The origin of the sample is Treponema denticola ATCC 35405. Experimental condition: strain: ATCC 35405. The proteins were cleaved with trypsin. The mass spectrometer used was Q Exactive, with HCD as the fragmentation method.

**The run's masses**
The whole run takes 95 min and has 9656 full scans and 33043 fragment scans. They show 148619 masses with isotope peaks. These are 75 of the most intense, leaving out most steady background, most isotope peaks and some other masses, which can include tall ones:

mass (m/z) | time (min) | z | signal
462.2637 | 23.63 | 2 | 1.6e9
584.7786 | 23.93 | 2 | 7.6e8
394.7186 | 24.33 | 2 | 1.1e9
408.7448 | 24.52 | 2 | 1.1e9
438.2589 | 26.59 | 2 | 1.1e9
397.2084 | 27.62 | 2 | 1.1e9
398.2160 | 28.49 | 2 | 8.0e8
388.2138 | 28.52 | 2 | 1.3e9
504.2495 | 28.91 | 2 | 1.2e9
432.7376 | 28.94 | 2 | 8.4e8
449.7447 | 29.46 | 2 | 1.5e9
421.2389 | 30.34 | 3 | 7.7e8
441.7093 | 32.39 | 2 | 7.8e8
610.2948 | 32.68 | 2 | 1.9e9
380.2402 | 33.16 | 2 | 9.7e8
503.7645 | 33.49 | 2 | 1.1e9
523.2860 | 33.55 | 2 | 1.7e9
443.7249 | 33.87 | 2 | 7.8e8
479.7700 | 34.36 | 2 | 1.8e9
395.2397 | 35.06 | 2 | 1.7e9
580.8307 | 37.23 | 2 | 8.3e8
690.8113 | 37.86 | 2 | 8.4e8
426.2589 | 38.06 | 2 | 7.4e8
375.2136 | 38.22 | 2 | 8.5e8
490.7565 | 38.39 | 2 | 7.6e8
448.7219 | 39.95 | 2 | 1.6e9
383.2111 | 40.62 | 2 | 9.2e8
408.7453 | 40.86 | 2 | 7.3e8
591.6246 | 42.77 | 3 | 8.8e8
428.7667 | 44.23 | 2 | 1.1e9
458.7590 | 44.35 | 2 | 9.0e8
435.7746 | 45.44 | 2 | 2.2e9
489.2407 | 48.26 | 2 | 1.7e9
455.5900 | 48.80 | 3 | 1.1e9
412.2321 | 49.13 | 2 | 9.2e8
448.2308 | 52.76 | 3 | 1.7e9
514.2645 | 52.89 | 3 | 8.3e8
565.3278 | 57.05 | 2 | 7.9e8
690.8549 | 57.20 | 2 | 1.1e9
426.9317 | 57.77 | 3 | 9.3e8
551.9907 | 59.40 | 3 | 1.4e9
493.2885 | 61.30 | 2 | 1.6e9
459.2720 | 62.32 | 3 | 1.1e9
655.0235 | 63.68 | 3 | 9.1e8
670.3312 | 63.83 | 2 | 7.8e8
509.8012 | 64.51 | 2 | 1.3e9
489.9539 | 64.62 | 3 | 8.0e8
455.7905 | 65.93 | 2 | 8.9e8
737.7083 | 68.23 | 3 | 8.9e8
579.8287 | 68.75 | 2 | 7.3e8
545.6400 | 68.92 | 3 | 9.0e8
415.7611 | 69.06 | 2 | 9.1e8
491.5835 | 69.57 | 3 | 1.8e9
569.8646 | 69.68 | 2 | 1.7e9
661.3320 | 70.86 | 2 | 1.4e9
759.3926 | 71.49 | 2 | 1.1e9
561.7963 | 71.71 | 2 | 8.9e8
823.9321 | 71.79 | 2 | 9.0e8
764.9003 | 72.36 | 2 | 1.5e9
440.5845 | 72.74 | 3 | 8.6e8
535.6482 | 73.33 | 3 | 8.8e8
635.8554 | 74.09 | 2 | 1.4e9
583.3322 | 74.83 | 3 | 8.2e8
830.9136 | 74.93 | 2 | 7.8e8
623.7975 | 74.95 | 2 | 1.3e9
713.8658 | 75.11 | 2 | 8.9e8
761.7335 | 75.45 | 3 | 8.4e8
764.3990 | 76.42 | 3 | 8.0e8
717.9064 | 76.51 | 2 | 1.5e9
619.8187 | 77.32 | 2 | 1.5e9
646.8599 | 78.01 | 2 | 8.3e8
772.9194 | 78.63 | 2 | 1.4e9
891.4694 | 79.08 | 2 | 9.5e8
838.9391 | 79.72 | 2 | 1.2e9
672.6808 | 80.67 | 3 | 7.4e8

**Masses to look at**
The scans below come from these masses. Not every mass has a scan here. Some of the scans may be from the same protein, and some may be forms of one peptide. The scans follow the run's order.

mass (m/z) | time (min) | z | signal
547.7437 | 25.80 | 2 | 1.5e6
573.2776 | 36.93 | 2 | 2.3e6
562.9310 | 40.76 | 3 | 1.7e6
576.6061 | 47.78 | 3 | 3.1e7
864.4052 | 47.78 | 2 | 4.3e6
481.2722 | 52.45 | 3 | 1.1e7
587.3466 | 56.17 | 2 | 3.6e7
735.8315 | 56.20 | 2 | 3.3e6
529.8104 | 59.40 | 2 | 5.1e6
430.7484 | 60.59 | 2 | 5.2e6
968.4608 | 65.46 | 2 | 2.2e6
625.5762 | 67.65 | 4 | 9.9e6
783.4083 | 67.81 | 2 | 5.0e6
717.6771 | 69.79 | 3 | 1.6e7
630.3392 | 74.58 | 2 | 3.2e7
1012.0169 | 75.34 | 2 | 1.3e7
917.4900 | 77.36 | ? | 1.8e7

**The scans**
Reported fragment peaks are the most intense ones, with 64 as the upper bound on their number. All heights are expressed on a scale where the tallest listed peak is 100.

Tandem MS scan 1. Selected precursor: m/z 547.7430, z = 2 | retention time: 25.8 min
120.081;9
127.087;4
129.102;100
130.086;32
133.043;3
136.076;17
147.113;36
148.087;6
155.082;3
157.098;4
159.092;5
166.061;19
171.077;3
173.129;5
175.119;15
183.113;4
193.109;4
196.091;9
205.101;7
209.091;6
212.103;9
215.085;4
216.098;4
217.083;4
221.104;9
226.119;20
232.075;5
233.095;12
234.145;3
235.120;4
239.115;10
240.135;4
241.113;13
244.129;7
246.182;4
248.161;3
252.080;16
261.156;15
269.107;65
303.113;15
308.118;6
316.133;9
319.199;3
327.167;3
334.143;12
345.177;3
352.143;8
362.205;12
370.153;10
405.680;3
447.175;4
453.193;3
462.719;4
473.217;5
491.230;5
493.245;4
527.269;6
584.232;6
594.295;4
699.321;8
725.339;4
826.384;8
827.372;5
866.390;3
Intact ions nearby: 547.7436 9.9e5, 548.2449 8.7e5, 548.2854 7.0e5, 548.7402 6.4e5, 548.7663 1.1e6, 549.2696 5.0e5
Peptide candidates: {"MHTMTMTNK": "99%"}
Fragment matches: 129.102 y1-H2O; 130.086 y1-NH3; 147.113 y1; 241.113 a2; 244.129 y2-NH3; 261.156 y2; 269.107 b2; 316.133 internal TMT-H2O; 334.143 internal TMT; 345.177 y3-NH3; 352.143 b3-H2O; 362.205 y3; 370.153 b3; 473.217 y8-H2O^2+; 493.245 y4; 584.232 b5-H2O; 594.295 y5; 725.339 y6; 826.384 y7

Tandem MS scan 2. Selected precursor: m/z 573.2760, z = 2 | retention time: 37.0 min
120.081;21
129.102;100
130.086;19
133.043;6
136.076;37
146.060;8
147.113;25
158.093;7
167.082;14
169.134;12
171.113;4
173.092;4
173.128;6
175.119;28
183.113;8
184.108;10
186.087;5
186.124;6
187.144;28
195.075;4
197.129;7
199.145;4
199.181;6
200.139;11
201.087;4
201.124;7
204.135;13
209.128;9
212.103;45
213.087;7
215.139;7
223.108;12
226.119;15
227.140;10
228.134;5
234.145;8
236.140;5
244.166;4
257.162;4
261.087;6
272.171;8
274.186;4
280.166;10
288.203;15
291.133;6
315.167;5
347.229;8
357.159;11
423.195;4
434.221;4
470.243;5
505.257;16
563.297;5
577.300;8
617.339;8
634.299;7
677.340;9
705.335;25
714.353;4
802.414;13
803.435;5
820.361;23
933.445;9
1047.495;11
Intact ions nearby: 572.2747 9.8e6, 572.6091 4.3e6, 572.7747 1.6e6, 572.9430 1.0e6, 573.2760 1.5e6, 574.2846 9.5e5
Peptide candidates: unidentified

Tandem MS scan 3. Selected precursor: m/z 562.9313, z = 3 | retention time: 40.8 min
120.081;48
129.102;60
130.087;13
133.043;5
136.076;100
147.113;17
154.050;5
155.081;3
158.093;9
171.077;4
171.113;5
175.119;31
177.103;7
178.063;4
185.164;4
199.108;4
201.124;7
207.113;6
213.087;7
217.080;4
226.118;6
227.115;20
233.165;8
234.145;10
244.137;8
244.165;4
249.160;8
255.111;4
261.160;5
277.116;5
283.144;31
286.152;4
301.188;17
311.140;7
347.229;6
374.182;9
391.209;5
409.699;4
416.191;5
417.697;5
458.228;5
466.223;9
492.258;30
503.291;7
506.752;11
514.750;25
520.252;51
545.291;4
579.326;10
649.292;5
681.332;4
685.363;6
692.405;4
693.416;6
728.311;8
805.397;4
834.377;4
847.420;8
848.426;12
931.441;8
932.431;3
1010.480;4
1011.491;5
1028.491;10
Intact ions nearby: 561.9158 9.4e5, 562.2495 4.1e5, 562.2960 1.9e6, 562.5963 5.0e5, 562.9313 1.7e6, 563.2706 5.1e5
Peptide candidates: no confident match

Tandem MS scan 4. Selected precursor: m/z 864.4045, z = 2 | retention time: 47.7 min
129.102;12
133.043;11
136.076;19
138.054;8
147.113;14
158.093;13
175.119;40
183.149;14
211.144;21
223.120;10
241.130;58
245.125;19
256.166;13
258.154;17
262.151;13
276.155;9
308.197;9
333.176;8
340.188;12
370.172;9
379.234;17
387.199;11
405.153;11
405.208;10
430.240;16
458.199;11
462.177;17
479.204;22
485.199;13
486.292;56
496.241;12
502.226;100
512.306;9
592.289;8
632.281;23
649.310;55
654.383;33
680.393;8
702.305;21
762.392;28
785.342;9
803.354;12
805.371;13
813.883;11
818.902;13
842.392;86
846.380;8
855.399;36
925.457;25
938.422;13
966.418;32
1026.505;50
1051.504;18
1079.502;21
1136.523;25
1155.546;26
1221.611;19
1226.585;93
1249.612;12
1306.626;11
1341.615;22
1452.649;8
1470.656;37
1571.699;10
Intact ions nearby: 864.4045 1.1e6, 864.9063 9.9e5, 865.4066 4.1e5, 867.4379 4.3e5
Peptide candidates: {"TREDAETYIGLGC[Carbamidomethyl]SR": "99%"}
Fragment matches: 133.043 immonium C(cam); 136.076 immonium Y; 158.093 y1-NH3; 175.119 y1; 241.130 b2-NH3; 245.125 y2-NH3; 258.154 b2; 262.151 y2; 370.172 b3-NH3; 387.199 b3; 405.153 y3-NH3; 462.177 y4-NH3; 479.204 y4; 485.199 b4-NH3; 502.226 b4; 592.289 y5; 632.281 y6-NH3; 649.310 y6; 702.305 b6; 762.392 y7; 785.342 b7-H2O; 803.354 b7; 805.371 y14-NH3^2+; 813.883 y14^2+; 855.399 parent-H2O^2+; 925.457 y8; 938.422 a8; 966.418 b8; 1026.505 y9; 1051.504 a9; 1079.502 b9; 1136.523 b10; 1155.546 y10; 1221.611 a11; 1226.585 y11; 1249.612 b11; 1306.626 b12; 1341.615 y12; 1452.649 y13-H2O; 1470.656 y13

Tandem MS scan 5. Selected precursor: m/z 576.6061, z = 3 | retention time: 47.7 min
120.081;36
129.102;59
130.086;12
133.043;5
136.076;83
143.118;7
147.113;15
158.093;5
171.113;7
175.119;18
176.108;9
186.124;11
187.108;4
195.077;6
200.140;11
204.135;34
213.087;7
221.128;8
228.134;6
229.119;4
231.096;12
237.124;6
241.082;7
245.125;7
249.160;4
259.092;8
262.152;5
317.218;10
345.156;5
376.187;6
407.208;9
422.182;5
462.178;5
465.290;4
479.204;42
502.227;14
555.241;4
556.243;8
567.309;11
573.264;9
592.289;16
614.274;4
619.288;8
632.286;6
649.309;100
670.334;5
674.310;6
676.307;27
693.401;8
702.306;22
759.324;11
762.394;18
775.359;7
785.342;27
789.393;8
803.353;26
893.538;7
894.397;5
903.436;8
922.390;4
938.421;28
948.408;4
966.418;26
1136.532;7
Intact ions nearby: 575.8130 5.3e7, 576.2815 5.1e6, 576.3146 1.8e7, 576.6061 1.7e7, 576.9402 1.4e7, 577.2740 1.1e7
Same neutral mass as scan 4, at another charge and at about the same time. The peaks in common include that scan's b8, b10, y1, y2, y4, y5, y6 and y7.
Peptide candidates: {"TREDAETYIGLGC[Carbamidomethyl]SR": "99%"}
Fragment matches: 133.043 immonium C(cam); 136.076 immonium Y; 143.118 internal IG-CO; 158.093 y1-NH3; 171.113 internal IG; 175.119 y1; 213.087 internal ET-H2O; 228.134 internal GLG; 231.096 internal ET; 245.125 y2-NH3; 262.152 y2; 422.182 y3; 462.178 y4-NH3; 479.204 y4; 502.227 b4; 556.243 b5-NH3; 573.264 b5; 592.289 y5; 632.286 y6-NH3; 649.309 y6; 674.310 a6; 702.306 b6; 762.394 y7; 775.359 a7; 785.342 b7-H2O; 803.353 b7; 938.421 a8; 948.408 b8-H2O; 966.418 b8; 1136.532 b10

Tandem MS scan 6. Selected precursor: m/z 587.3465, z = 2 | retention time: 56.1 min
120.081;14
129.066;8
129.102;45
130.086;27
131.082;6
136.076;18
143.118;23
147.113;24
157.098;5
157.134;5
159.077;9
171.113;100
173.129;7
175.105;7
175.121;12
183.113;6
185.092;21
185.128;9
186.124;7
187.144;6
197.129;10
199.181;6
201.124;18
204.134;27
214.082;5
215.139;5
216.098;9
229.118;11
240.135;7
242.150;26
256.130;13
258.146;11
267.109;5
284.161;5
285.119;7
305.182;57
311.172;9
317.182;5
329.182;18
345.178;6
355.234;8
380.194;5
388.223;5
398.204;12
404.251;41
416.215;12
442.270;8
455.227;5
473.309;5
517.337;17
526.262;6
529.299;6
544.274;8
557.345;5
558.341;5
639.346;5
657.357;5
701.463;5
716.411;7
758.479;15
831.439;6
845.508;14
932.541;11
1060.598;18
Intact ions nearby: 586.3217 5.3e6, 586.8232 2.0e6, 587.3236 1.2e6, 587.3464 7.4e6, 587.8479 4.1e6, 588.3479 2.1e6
Peptide candidates: {"IGASSGIAIVTGK": "98%"}
Fragment matches: 129.066 internal GA; 129.102 y1-H2O; 130.086 y1-NH3; 131.082 internal AS-CO; 143.118 a2; 147.113 y1; 157.134 internal IA-CO; 159.077 internal AS; 171.113 b2; 173.129 internal VT-CO; 183.113 internal VT-H2O; 185.128 internal IA; 186.124 y2-H2O; 201.124 internal VT; 204.134 y2; 216.098 internal GAS; 240.135 internal SGI-H2O; 242.150 b3; 258.146 internal SGI; 305.182 y3; 311.172 b4-H2O; 329.182 b4; 345.178 internal SSGI; 355.234 internal GIAI; 398.204 b5-H2O; 404.251 y4; 416.215 b5; 455.227 b6-H2O; 517.337 y5; 639.346 b8-H2O; 657.357 b8; 701.463 y7; 758.479 y8; 845.508 y9; 932.541 y10; 1060.598 y12

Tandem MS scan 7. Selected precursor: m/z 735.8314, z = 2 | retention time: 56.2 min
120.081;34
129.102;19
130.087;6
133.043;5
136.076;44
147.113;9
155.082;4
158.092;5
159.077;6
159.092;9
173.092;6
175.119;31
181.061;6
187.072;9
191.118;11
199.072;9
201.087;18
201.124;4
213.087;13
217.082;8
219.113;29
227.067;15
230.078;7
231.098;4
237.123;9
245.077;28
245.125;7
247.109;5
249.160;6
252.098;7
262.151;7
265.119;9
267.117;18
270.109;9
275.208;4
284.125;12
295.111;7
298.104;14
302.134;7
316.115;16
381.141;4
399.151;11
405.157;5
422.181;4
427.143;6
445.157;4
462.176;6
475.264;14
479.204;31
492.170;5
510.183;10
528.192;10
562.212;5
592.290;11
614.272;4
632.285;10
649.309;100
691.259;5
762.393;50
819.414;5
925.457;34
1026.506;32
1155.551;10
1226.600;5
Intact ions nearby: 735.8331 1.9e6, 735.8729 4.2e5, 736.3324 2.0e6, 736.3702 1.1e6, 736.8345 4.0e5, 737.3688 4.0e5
Against scan 4, the neutral mass is about 257.15 Da lighter. Shared peaks include scan 4's y2, y4, y5, y6, y7, y8, y9 and y10. Shifted by that mass: scan 4's b4 to 245.077 (b2 here), b6 to 445.157 (b4 here).
Peptide candidates: {"EDAETYIGLGC[Carbamidomethyl]SR": "99%"}
Fragment matches: 133.043 immonium C(cam); 136.076 immonium Y; 158.092 y1-NH3; 159.077 internal DA-CO; 173.092 internal AE-CO; 175.119 y1; 187.072 internal DA; 201.087 internal AE; 213.087 internal ET-H2O; 217.082 a2; 227.067 b2-H2O; 231.098 internal ET; 237.123 internal TY-CO; 245.077 b2; 245.125 y2-NH3; 247.109 internal TY-H2O; 262.151 y2; 265.119 internal TY; 284.125 internal AET-H2O; 298.104 b3-H2O; 302.134 internal AET; 316.115 b3; 405.157 y3-NH3; 422.181 y3; 427.143 b4-H2O; 445.157 b4; 462.176 y4-NH3; 479.204 y4; 528.192 b5-H2O; 592.290 y5; 632.285 y6-NH3; 649.309 y6; 691.259 b6-H2O; 762.393 y7; 925.457 y8; 1026.506 y9; 1155.551 y10

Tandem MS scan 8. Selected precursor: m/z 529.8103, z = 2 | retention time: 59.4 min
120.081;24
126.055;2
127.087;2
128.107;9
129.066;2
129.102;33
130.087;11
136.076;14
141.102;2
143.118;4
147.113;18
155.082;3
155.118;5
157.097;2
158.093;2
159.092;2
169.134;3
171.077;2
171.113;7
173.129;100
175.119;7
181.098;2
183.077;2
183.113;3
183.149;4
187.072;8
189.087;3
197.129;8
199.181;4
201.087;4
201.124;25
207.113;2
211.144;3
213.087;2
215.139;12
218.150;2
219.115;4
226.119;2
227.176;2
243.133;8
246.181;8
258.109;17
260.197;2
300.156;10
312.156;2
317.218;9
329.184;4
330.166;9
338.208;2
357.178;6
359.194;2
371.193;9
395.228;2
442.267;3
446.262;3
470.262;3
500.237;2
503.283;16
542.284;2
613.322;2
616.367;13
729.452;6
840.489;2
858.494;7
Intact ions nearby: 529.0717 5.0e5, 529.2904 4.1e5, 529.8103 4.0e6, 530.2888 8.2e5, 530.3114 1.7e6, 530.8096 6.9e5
Peptide candidates: {"SIEIIGEAVK": "99%"}
Fragment matches: 129.102 y1-H2O; 130.087 y1-NH3; 143.118 internal IG-CO; 147.113 y1; 171.113 internal IG; 173.129 a2; 183.077 internal EA-H2O; 183.113 b2-H2O; 187.072 internal GE; 199.181 internal II-CO; 201.087 internal EA; 201.124 b2; 215.139 internal IE-CO; 227.176 internal II; 243.133 internal IE; 246.181 y2; 258.109 internal GEA; 300.156 internal IGE; 312.156 b3-H2O; 317.218 y3; 330.166 b3; 357.178 internal GEAV; 371.193 internal IGEA; 446.262 y4; 503.283 y5; 616.367 y6; 729.452 y7; 840.489 y8-H2O; 858.494 y8

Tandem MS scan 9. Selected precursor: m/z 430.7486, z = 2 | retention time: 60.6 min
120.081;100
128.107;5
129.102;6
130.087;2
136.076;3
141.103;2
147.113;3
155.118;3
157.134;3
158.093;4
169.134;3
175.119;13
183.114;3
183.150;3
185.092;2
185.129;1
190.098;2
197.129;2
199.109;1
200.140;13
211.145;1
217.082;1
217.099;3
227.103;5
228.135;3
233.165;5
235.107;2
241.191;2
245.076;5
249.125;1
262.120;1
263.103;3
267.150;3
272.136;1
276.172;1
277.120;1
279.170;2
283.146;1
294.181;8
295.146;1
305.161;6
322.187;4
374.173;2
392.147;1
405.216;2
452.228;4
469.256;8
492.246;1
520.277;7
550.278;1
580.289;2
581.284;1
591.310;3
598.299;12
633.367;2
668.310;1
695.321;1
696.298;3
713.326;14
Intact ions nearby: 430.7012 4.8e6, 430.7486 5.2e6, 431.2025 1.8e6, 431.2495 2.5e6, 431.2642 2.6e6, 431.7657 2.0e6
Peptide candidates: {"NIIPEFK": "40%"}
Fragment matches: 120.081 immonium F; 129.102 y1-H2O; 130.087 y1-NH3; 147.113 y1; 183.150 internal IP-CO; 199.109 internal PE-CO; 200.140 a2; 211.145 internal IP; 227.103 internal PE; 228.135 b2; 249.125 internal EF-CO; 276.172 y2-H2O; 277.120 internal EF; 294.181 y2; 374.173 internal PEF; 405.216 y3-H2O; 520.277 y4; 633.367 y5

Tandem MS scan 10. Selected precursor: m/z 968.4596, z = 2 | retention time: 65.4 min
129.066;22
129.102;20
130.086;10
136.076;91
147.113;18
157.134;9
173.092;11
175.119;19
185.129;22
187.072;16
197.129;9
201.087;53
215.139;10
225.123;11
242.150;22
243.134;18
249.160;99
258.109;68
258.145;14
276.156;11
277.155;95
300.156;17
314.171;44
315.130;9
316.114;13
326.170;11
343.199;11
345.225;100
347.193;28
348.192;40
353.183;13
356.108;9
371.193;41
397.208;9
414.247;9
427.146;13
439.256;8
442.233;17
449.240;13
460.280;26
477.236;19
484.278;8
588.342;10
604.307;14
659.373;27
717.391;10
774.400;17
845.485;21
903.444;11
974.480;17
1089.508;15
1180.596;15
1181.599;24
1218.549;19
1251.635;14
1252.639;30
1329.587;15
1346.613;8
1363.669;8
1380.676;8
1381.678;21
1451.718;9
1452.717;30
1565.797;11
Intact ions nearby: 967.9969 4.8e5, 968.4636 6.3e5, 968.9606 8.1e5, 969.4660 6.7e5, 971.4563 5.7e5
Peptide candidates: {"YLAELQEDAEDAQLAEK": "99%"}
Fragment matches: 129.102 y1-H2O; 130.086 y1-NH3; 136.076 immonium Y; 147.113 y1; 157.134 internal LA-CO; 173.092 internal AE-CO; 185.129 internal LA; 187.072 internal DA; 201.087 internal AE; 215.139 internal EL-CO; 225.123 internal EL-H2O; 242.150 internal LQ; 243.134 internal EL; 249.160 a2; 258.109 internal QE; 258.145 y2-H2O; 276.156 y2; 277.155 b2; 314.171 internal LAE; 315.130 internal DAQ; 316.114 internal EDA; 347.193 y3; 348.192 b3; 353.183 internal ELQ-H2O; 371.193 internal ELQ; 442.233 internal AELQ; 449.240 a4; 460.280 y4; 477.236 b4; 659.373 y6; 774.400 y7; 903.444 y8; 974.480 y9; 1089.508 y10; 1218.549 y11; 1329.587 y12-NH3; 1346.613 y12

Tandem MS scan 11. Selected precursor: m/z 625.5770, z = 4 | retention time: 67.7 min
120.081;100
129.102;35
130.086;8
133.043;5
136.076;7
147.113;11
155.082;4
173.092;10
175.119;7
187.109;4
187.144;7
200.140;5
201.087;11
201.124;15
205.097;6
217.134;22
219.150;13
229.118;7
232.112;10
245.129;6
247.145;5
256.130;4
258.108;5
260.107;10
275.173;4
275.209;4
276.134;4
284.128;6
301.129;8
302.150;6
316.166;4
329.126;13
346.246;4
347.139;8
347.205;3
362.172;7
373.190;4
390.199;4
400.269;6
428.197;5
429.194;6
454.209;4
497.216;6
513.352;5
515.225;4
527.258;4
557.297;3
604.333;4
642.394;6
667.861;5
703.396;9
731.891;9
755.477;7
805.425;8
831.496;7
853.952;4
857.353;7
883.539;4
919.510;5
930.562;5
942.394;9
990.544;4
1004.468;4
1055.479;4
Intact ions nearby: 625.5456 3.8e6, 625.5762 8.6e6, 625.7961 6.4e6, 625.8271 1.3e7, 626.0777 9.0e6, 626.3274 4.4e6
Peptide candidates: {"VC[Carbamidomethyl]SVISFPFGASSTEVKVEEAKK": "99%"}
Fragment matches: 120.081 immonium F; 129.102 y1-H2O; 130.086 y1-NH3; 133.043 immonium C(cam); 147.113 y1; 187.109 internal SV; 200.140 internal AK; 201.124 internal IS; 205.097 internal FG; 217.134 internal FP-CO; 229.118 internal EV; 232.112 a2; 245.129 internal FP; 260.107 b2; 275.209 y2; 276.134 internal FGA; 302.150 internal PFG; 329.126 b3-H2O; 346.246 y3; 347.139 b3; 373.190 internal PFGA; 428.197 b4-H2O; 604.333 y5; 667.861 y12^2+; 703.396 y6; 731.891 y14^2+; 805.425 y15^2+; 831.496 y7; 853.952 y16^2+; 930.562 y8
Another precursor seems to contribute: AETLQEATFQLELPRK (3+, m/z 625.34): 201.087 b2; 400.269 y3; 513.352 y4; 642.394 y5; 755.477 y6; 883.539 y7

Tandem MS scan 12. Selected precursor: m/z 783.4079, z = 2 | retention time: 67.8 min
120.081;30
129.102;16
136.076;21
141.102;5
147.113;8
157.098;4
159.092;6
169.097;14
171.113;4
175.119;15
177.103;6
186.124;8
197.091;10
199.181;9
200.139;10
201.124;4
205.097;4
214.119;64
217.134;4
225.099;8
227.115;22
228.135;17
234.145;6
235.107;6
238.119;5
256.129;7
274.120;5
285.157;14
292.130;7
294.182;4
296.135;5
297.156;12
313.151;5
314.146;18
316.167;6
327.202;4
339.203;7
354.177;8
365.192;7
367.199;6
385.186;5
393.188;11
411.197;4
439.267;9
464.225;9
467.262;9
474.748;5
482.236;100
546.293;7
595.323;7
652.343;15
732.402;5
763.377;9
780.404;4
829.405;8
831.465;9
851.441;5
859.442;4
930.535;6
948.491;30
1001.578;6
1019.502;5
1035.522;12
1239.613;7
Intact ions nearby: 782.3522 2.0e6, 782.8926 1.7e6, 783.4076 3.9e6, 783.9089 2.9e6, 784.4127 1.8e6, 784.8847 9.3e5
Peptide candidates: unassigned

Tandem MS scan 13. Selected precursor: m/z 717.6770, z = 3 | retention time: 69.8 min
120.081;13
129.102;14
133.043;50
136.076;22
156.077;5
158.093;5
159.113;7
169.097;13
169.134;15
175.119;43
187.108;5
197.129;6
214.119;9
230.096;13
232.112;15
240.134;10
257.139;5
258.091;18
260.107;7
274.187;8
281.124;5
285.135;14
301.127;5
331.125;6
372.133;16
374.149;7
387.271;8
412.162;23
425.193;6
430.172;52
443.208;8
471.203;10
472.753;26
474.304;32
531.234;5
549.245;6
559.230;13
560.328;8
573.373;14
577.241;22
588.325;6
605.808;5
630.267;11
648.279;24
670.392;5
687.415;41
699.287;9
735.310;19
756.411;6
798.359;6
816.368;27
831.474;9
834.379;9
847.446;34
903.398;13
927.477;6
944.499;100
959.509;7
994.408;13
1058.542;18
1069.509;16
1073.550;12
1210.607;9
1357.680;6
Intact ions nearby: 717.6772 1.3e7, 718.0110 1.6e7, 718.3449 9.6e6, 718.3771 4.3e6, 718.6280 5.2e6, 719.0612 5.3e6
Peptide candidates: {"EYHFASVC[Carbamidomethyl]VNPC[Carbamidomethyl]NVSLVR": "99%"}
Fragment matches: 120.081 immonium F; 133.043 immonium C(cam); 136.076 immonium Y; 158.093 y1-NH3; 159.113 internal SV-CO; 169.097 internal SV-H2O; 175.119 y1; 187.108 internal SV; 214.119 internal VN; 230.096 internal PC[Carbamidomethyl]-CO; 232.112 internal VC[Carbamidomethyl]-CO; 257.139 internal HF-CO; 258.091 internal PC[Carbamidomethyl]; 260.107 internal VC[Carbamidomethyl]; 274.187 y2; 285.135 internal HF; 372.133 internal NPC[Carbamidomethyl]; 374.149 internal C[Carbamidomethyl]VN; 387.271 y3; 412.162 b3-H2O; 430.172 b3; 471.203 internal C[Carbamidomethyl]VNP; 472.753 y8^2+; 474.304 y4; 549.245 a4; 559.230 b4-H2O; 573.373 y5; 577.241 b4; 630.267 b5-H2O; 648.279 b5; 670.392 y6-NH3; 687.415 y6; 735.310 b6; 816.368 b7-H2O; 834.379 b7; 847.446 y7; 927.477 y8-NH3; 944.499 y8; 994.408 b8; 1058.542 y9

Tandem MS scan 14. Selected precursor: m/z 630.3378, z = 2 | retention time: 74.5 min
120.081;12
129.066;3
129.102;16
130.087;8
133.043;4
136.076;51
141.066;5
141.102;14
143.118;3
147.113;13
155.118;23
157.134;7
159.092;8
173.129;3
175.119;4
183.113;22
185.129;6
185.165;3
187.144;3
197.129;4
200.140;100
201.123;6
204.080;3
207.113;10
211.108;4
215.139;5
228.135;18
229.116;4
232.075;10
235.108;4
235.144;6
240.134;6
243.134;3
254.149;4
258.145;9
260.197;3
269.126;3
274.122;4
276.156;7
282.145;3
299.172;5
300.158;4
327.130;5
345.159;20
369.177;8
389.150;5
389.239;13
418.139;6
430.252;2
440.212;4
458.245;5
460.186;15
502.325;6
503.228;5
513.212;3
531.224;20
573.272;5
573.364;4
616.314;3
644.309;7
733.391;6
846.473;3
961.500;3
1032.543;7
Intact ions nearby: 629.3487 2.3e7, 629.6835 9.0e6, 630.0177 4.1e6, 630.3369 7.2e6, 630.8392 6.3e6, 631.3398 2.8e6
Peptide candidates: {"NIADIC[Carbamidomethyl]AIIEK": "99%"}
Fragment matches: 129.102 y1-H2O; 130.087 y1-NH3; 133.043 immonium C(cam); 147.113 y1; 200.140 a2; 211.108 b2-NH3; 228.135 b2; 258.145 y2-H2O; 276.156 y2; 282.145 b3-NH3; 299.172 b3; 300.158 internal IAD; 345.159 internal IC[Carbamidomethyl]A; 389.150 internal DIC[Carbamidomethyl]; 389.239 y3; 458.245 internal IC[Carbamidomethyl]AI; 460.186 internal ADIC[Carbamidomethyl]; 502.325 y4; 573.364 y5; 733.391 y6; 846.473 y7; 961.500 y8; 1032.543 y9

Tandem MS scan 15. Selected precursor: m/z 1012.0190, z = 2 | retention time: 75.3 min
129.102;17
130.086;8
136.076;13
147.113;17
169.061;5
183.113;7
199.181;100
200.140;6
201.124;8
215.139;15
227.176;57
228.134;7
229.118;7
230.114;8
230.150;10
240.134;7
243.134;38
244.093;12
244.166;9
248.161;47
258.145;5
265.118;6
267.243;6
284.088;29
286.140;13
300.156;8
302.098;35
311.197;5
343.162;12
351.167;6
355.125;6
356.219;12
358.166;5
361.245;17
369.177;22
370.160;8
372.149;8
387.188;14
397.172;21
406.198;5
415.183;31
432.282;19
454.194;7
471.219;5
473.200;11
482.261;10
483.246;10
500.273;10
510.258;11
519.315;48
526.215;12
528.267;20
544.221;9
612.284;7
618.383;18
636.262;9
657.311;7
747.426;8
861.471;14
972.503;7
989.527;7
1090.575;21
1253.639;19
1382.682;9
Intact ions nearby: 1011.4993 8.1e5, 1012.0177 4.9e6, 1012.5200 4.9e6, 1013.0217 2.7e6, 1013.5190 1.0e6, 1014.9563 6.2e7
Peptide candidates: {"LLEGDLEYTQNEVSAITK": "99%"}
Fragment matches: 129.102 y1-H2O; 130.086 y1-NH3; 136.076 immonium Y; 147.113 y1; 199.181 a2; 201.124 internal DL-CO; 215.139 internal IT; 227.176 b2; 229.118 internal DL; 230.114 internal TQ; 230.150 y2-H2O; 240.134 internal VSA-H2O; 243.134 internal LE; 244.093 internal NE; 248.161 y2; 258.145 internal VSA; 265.118 internal YT; 284.088 internal EGD-H2O; 286.140 internal GDL; 300.156 internal LEG; 302.098 internal EGD; 343.162 internal NEV; 356.219 b3; 361.245 y3; 372.149 internal QNE; 387.188 internal EVSA; 406.198 internal LEY; 415.183 internal LEGD; 432.282 y4; 471.219 internal QNEV; 473.200 internal TQNE; 500.273 a5; 510.258 b5-H2O; 519.315 y5; 528.267 b5; 618.383 y6; 747.426 y7; 861.471 y8; 972.503 y9-NH3; 989.527 y9; 1090.575 y10; 1253.639 y11; 1382.682 y12

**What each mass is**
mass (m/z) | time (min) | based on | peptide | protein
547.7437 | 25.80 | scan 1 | MHTMTMTNK | Uncharacterized protein (Q73L86)
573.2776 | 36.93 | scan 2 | not assigned | -
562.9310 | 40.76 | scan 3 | not assigned | -
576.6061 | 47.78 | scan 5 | TREDAETYIGLGC[Carbamidomethyl]SR | deoC
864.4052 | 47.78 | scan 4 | TREDAETYIGLGC[Carbamidomethyl]SR | deoC
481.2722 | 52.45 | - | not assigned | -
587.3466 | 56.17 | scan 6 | IGASSGIAIVTGK | deoC
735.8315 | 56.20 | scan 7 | EDAETYIGLGC[Carbamidomethyl]SR | deoC
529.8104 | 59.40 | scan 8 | SIEIIGEAVK | DUF86 domain-containing protein (Q73J18)
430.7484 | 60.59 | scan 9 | NIIPEFK (only a guess) | DUF86 domain-containing protein (Q73J18), if the peptide is right
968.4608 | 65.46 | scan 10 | YLAELQEDAEDAQLAEK | Uncharacterized protein (Q73L86)
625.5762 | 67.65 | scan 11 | VC[Carbamidomethyl]SVISFPFGASSTEVKVEEAKK | deoC
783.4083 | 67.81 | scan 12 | not assigned | -
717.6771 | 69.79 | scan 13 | EYHFASVC[Carbamidomethyl]VNPC[Carbamidomethyl]NVSLVR | deoC
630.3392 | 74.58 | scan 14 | NIADIC[Carbamidomethyl]AIIEK | deoC
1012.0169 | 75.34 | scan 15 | LLEGDLEYTQNEVSAITK | deoC
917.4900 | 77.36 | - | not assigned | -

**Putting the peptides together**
- Scans 1 and 10: 2 peptides of Uncharacterized protein (TDE_1979, Q73L86). These scans cover residues 1-9 and 36-52 of its 76 residues.
- Scans 4, 5, 6, 7, 11, 13, 14 and 15: 7 peptides of Deoxyribose-phosphate aldolase (deoC, Q73QJ5). These scans cover residues 30-47, 57-79, 97-114, 136-146 and 189-216 of its 216 residues.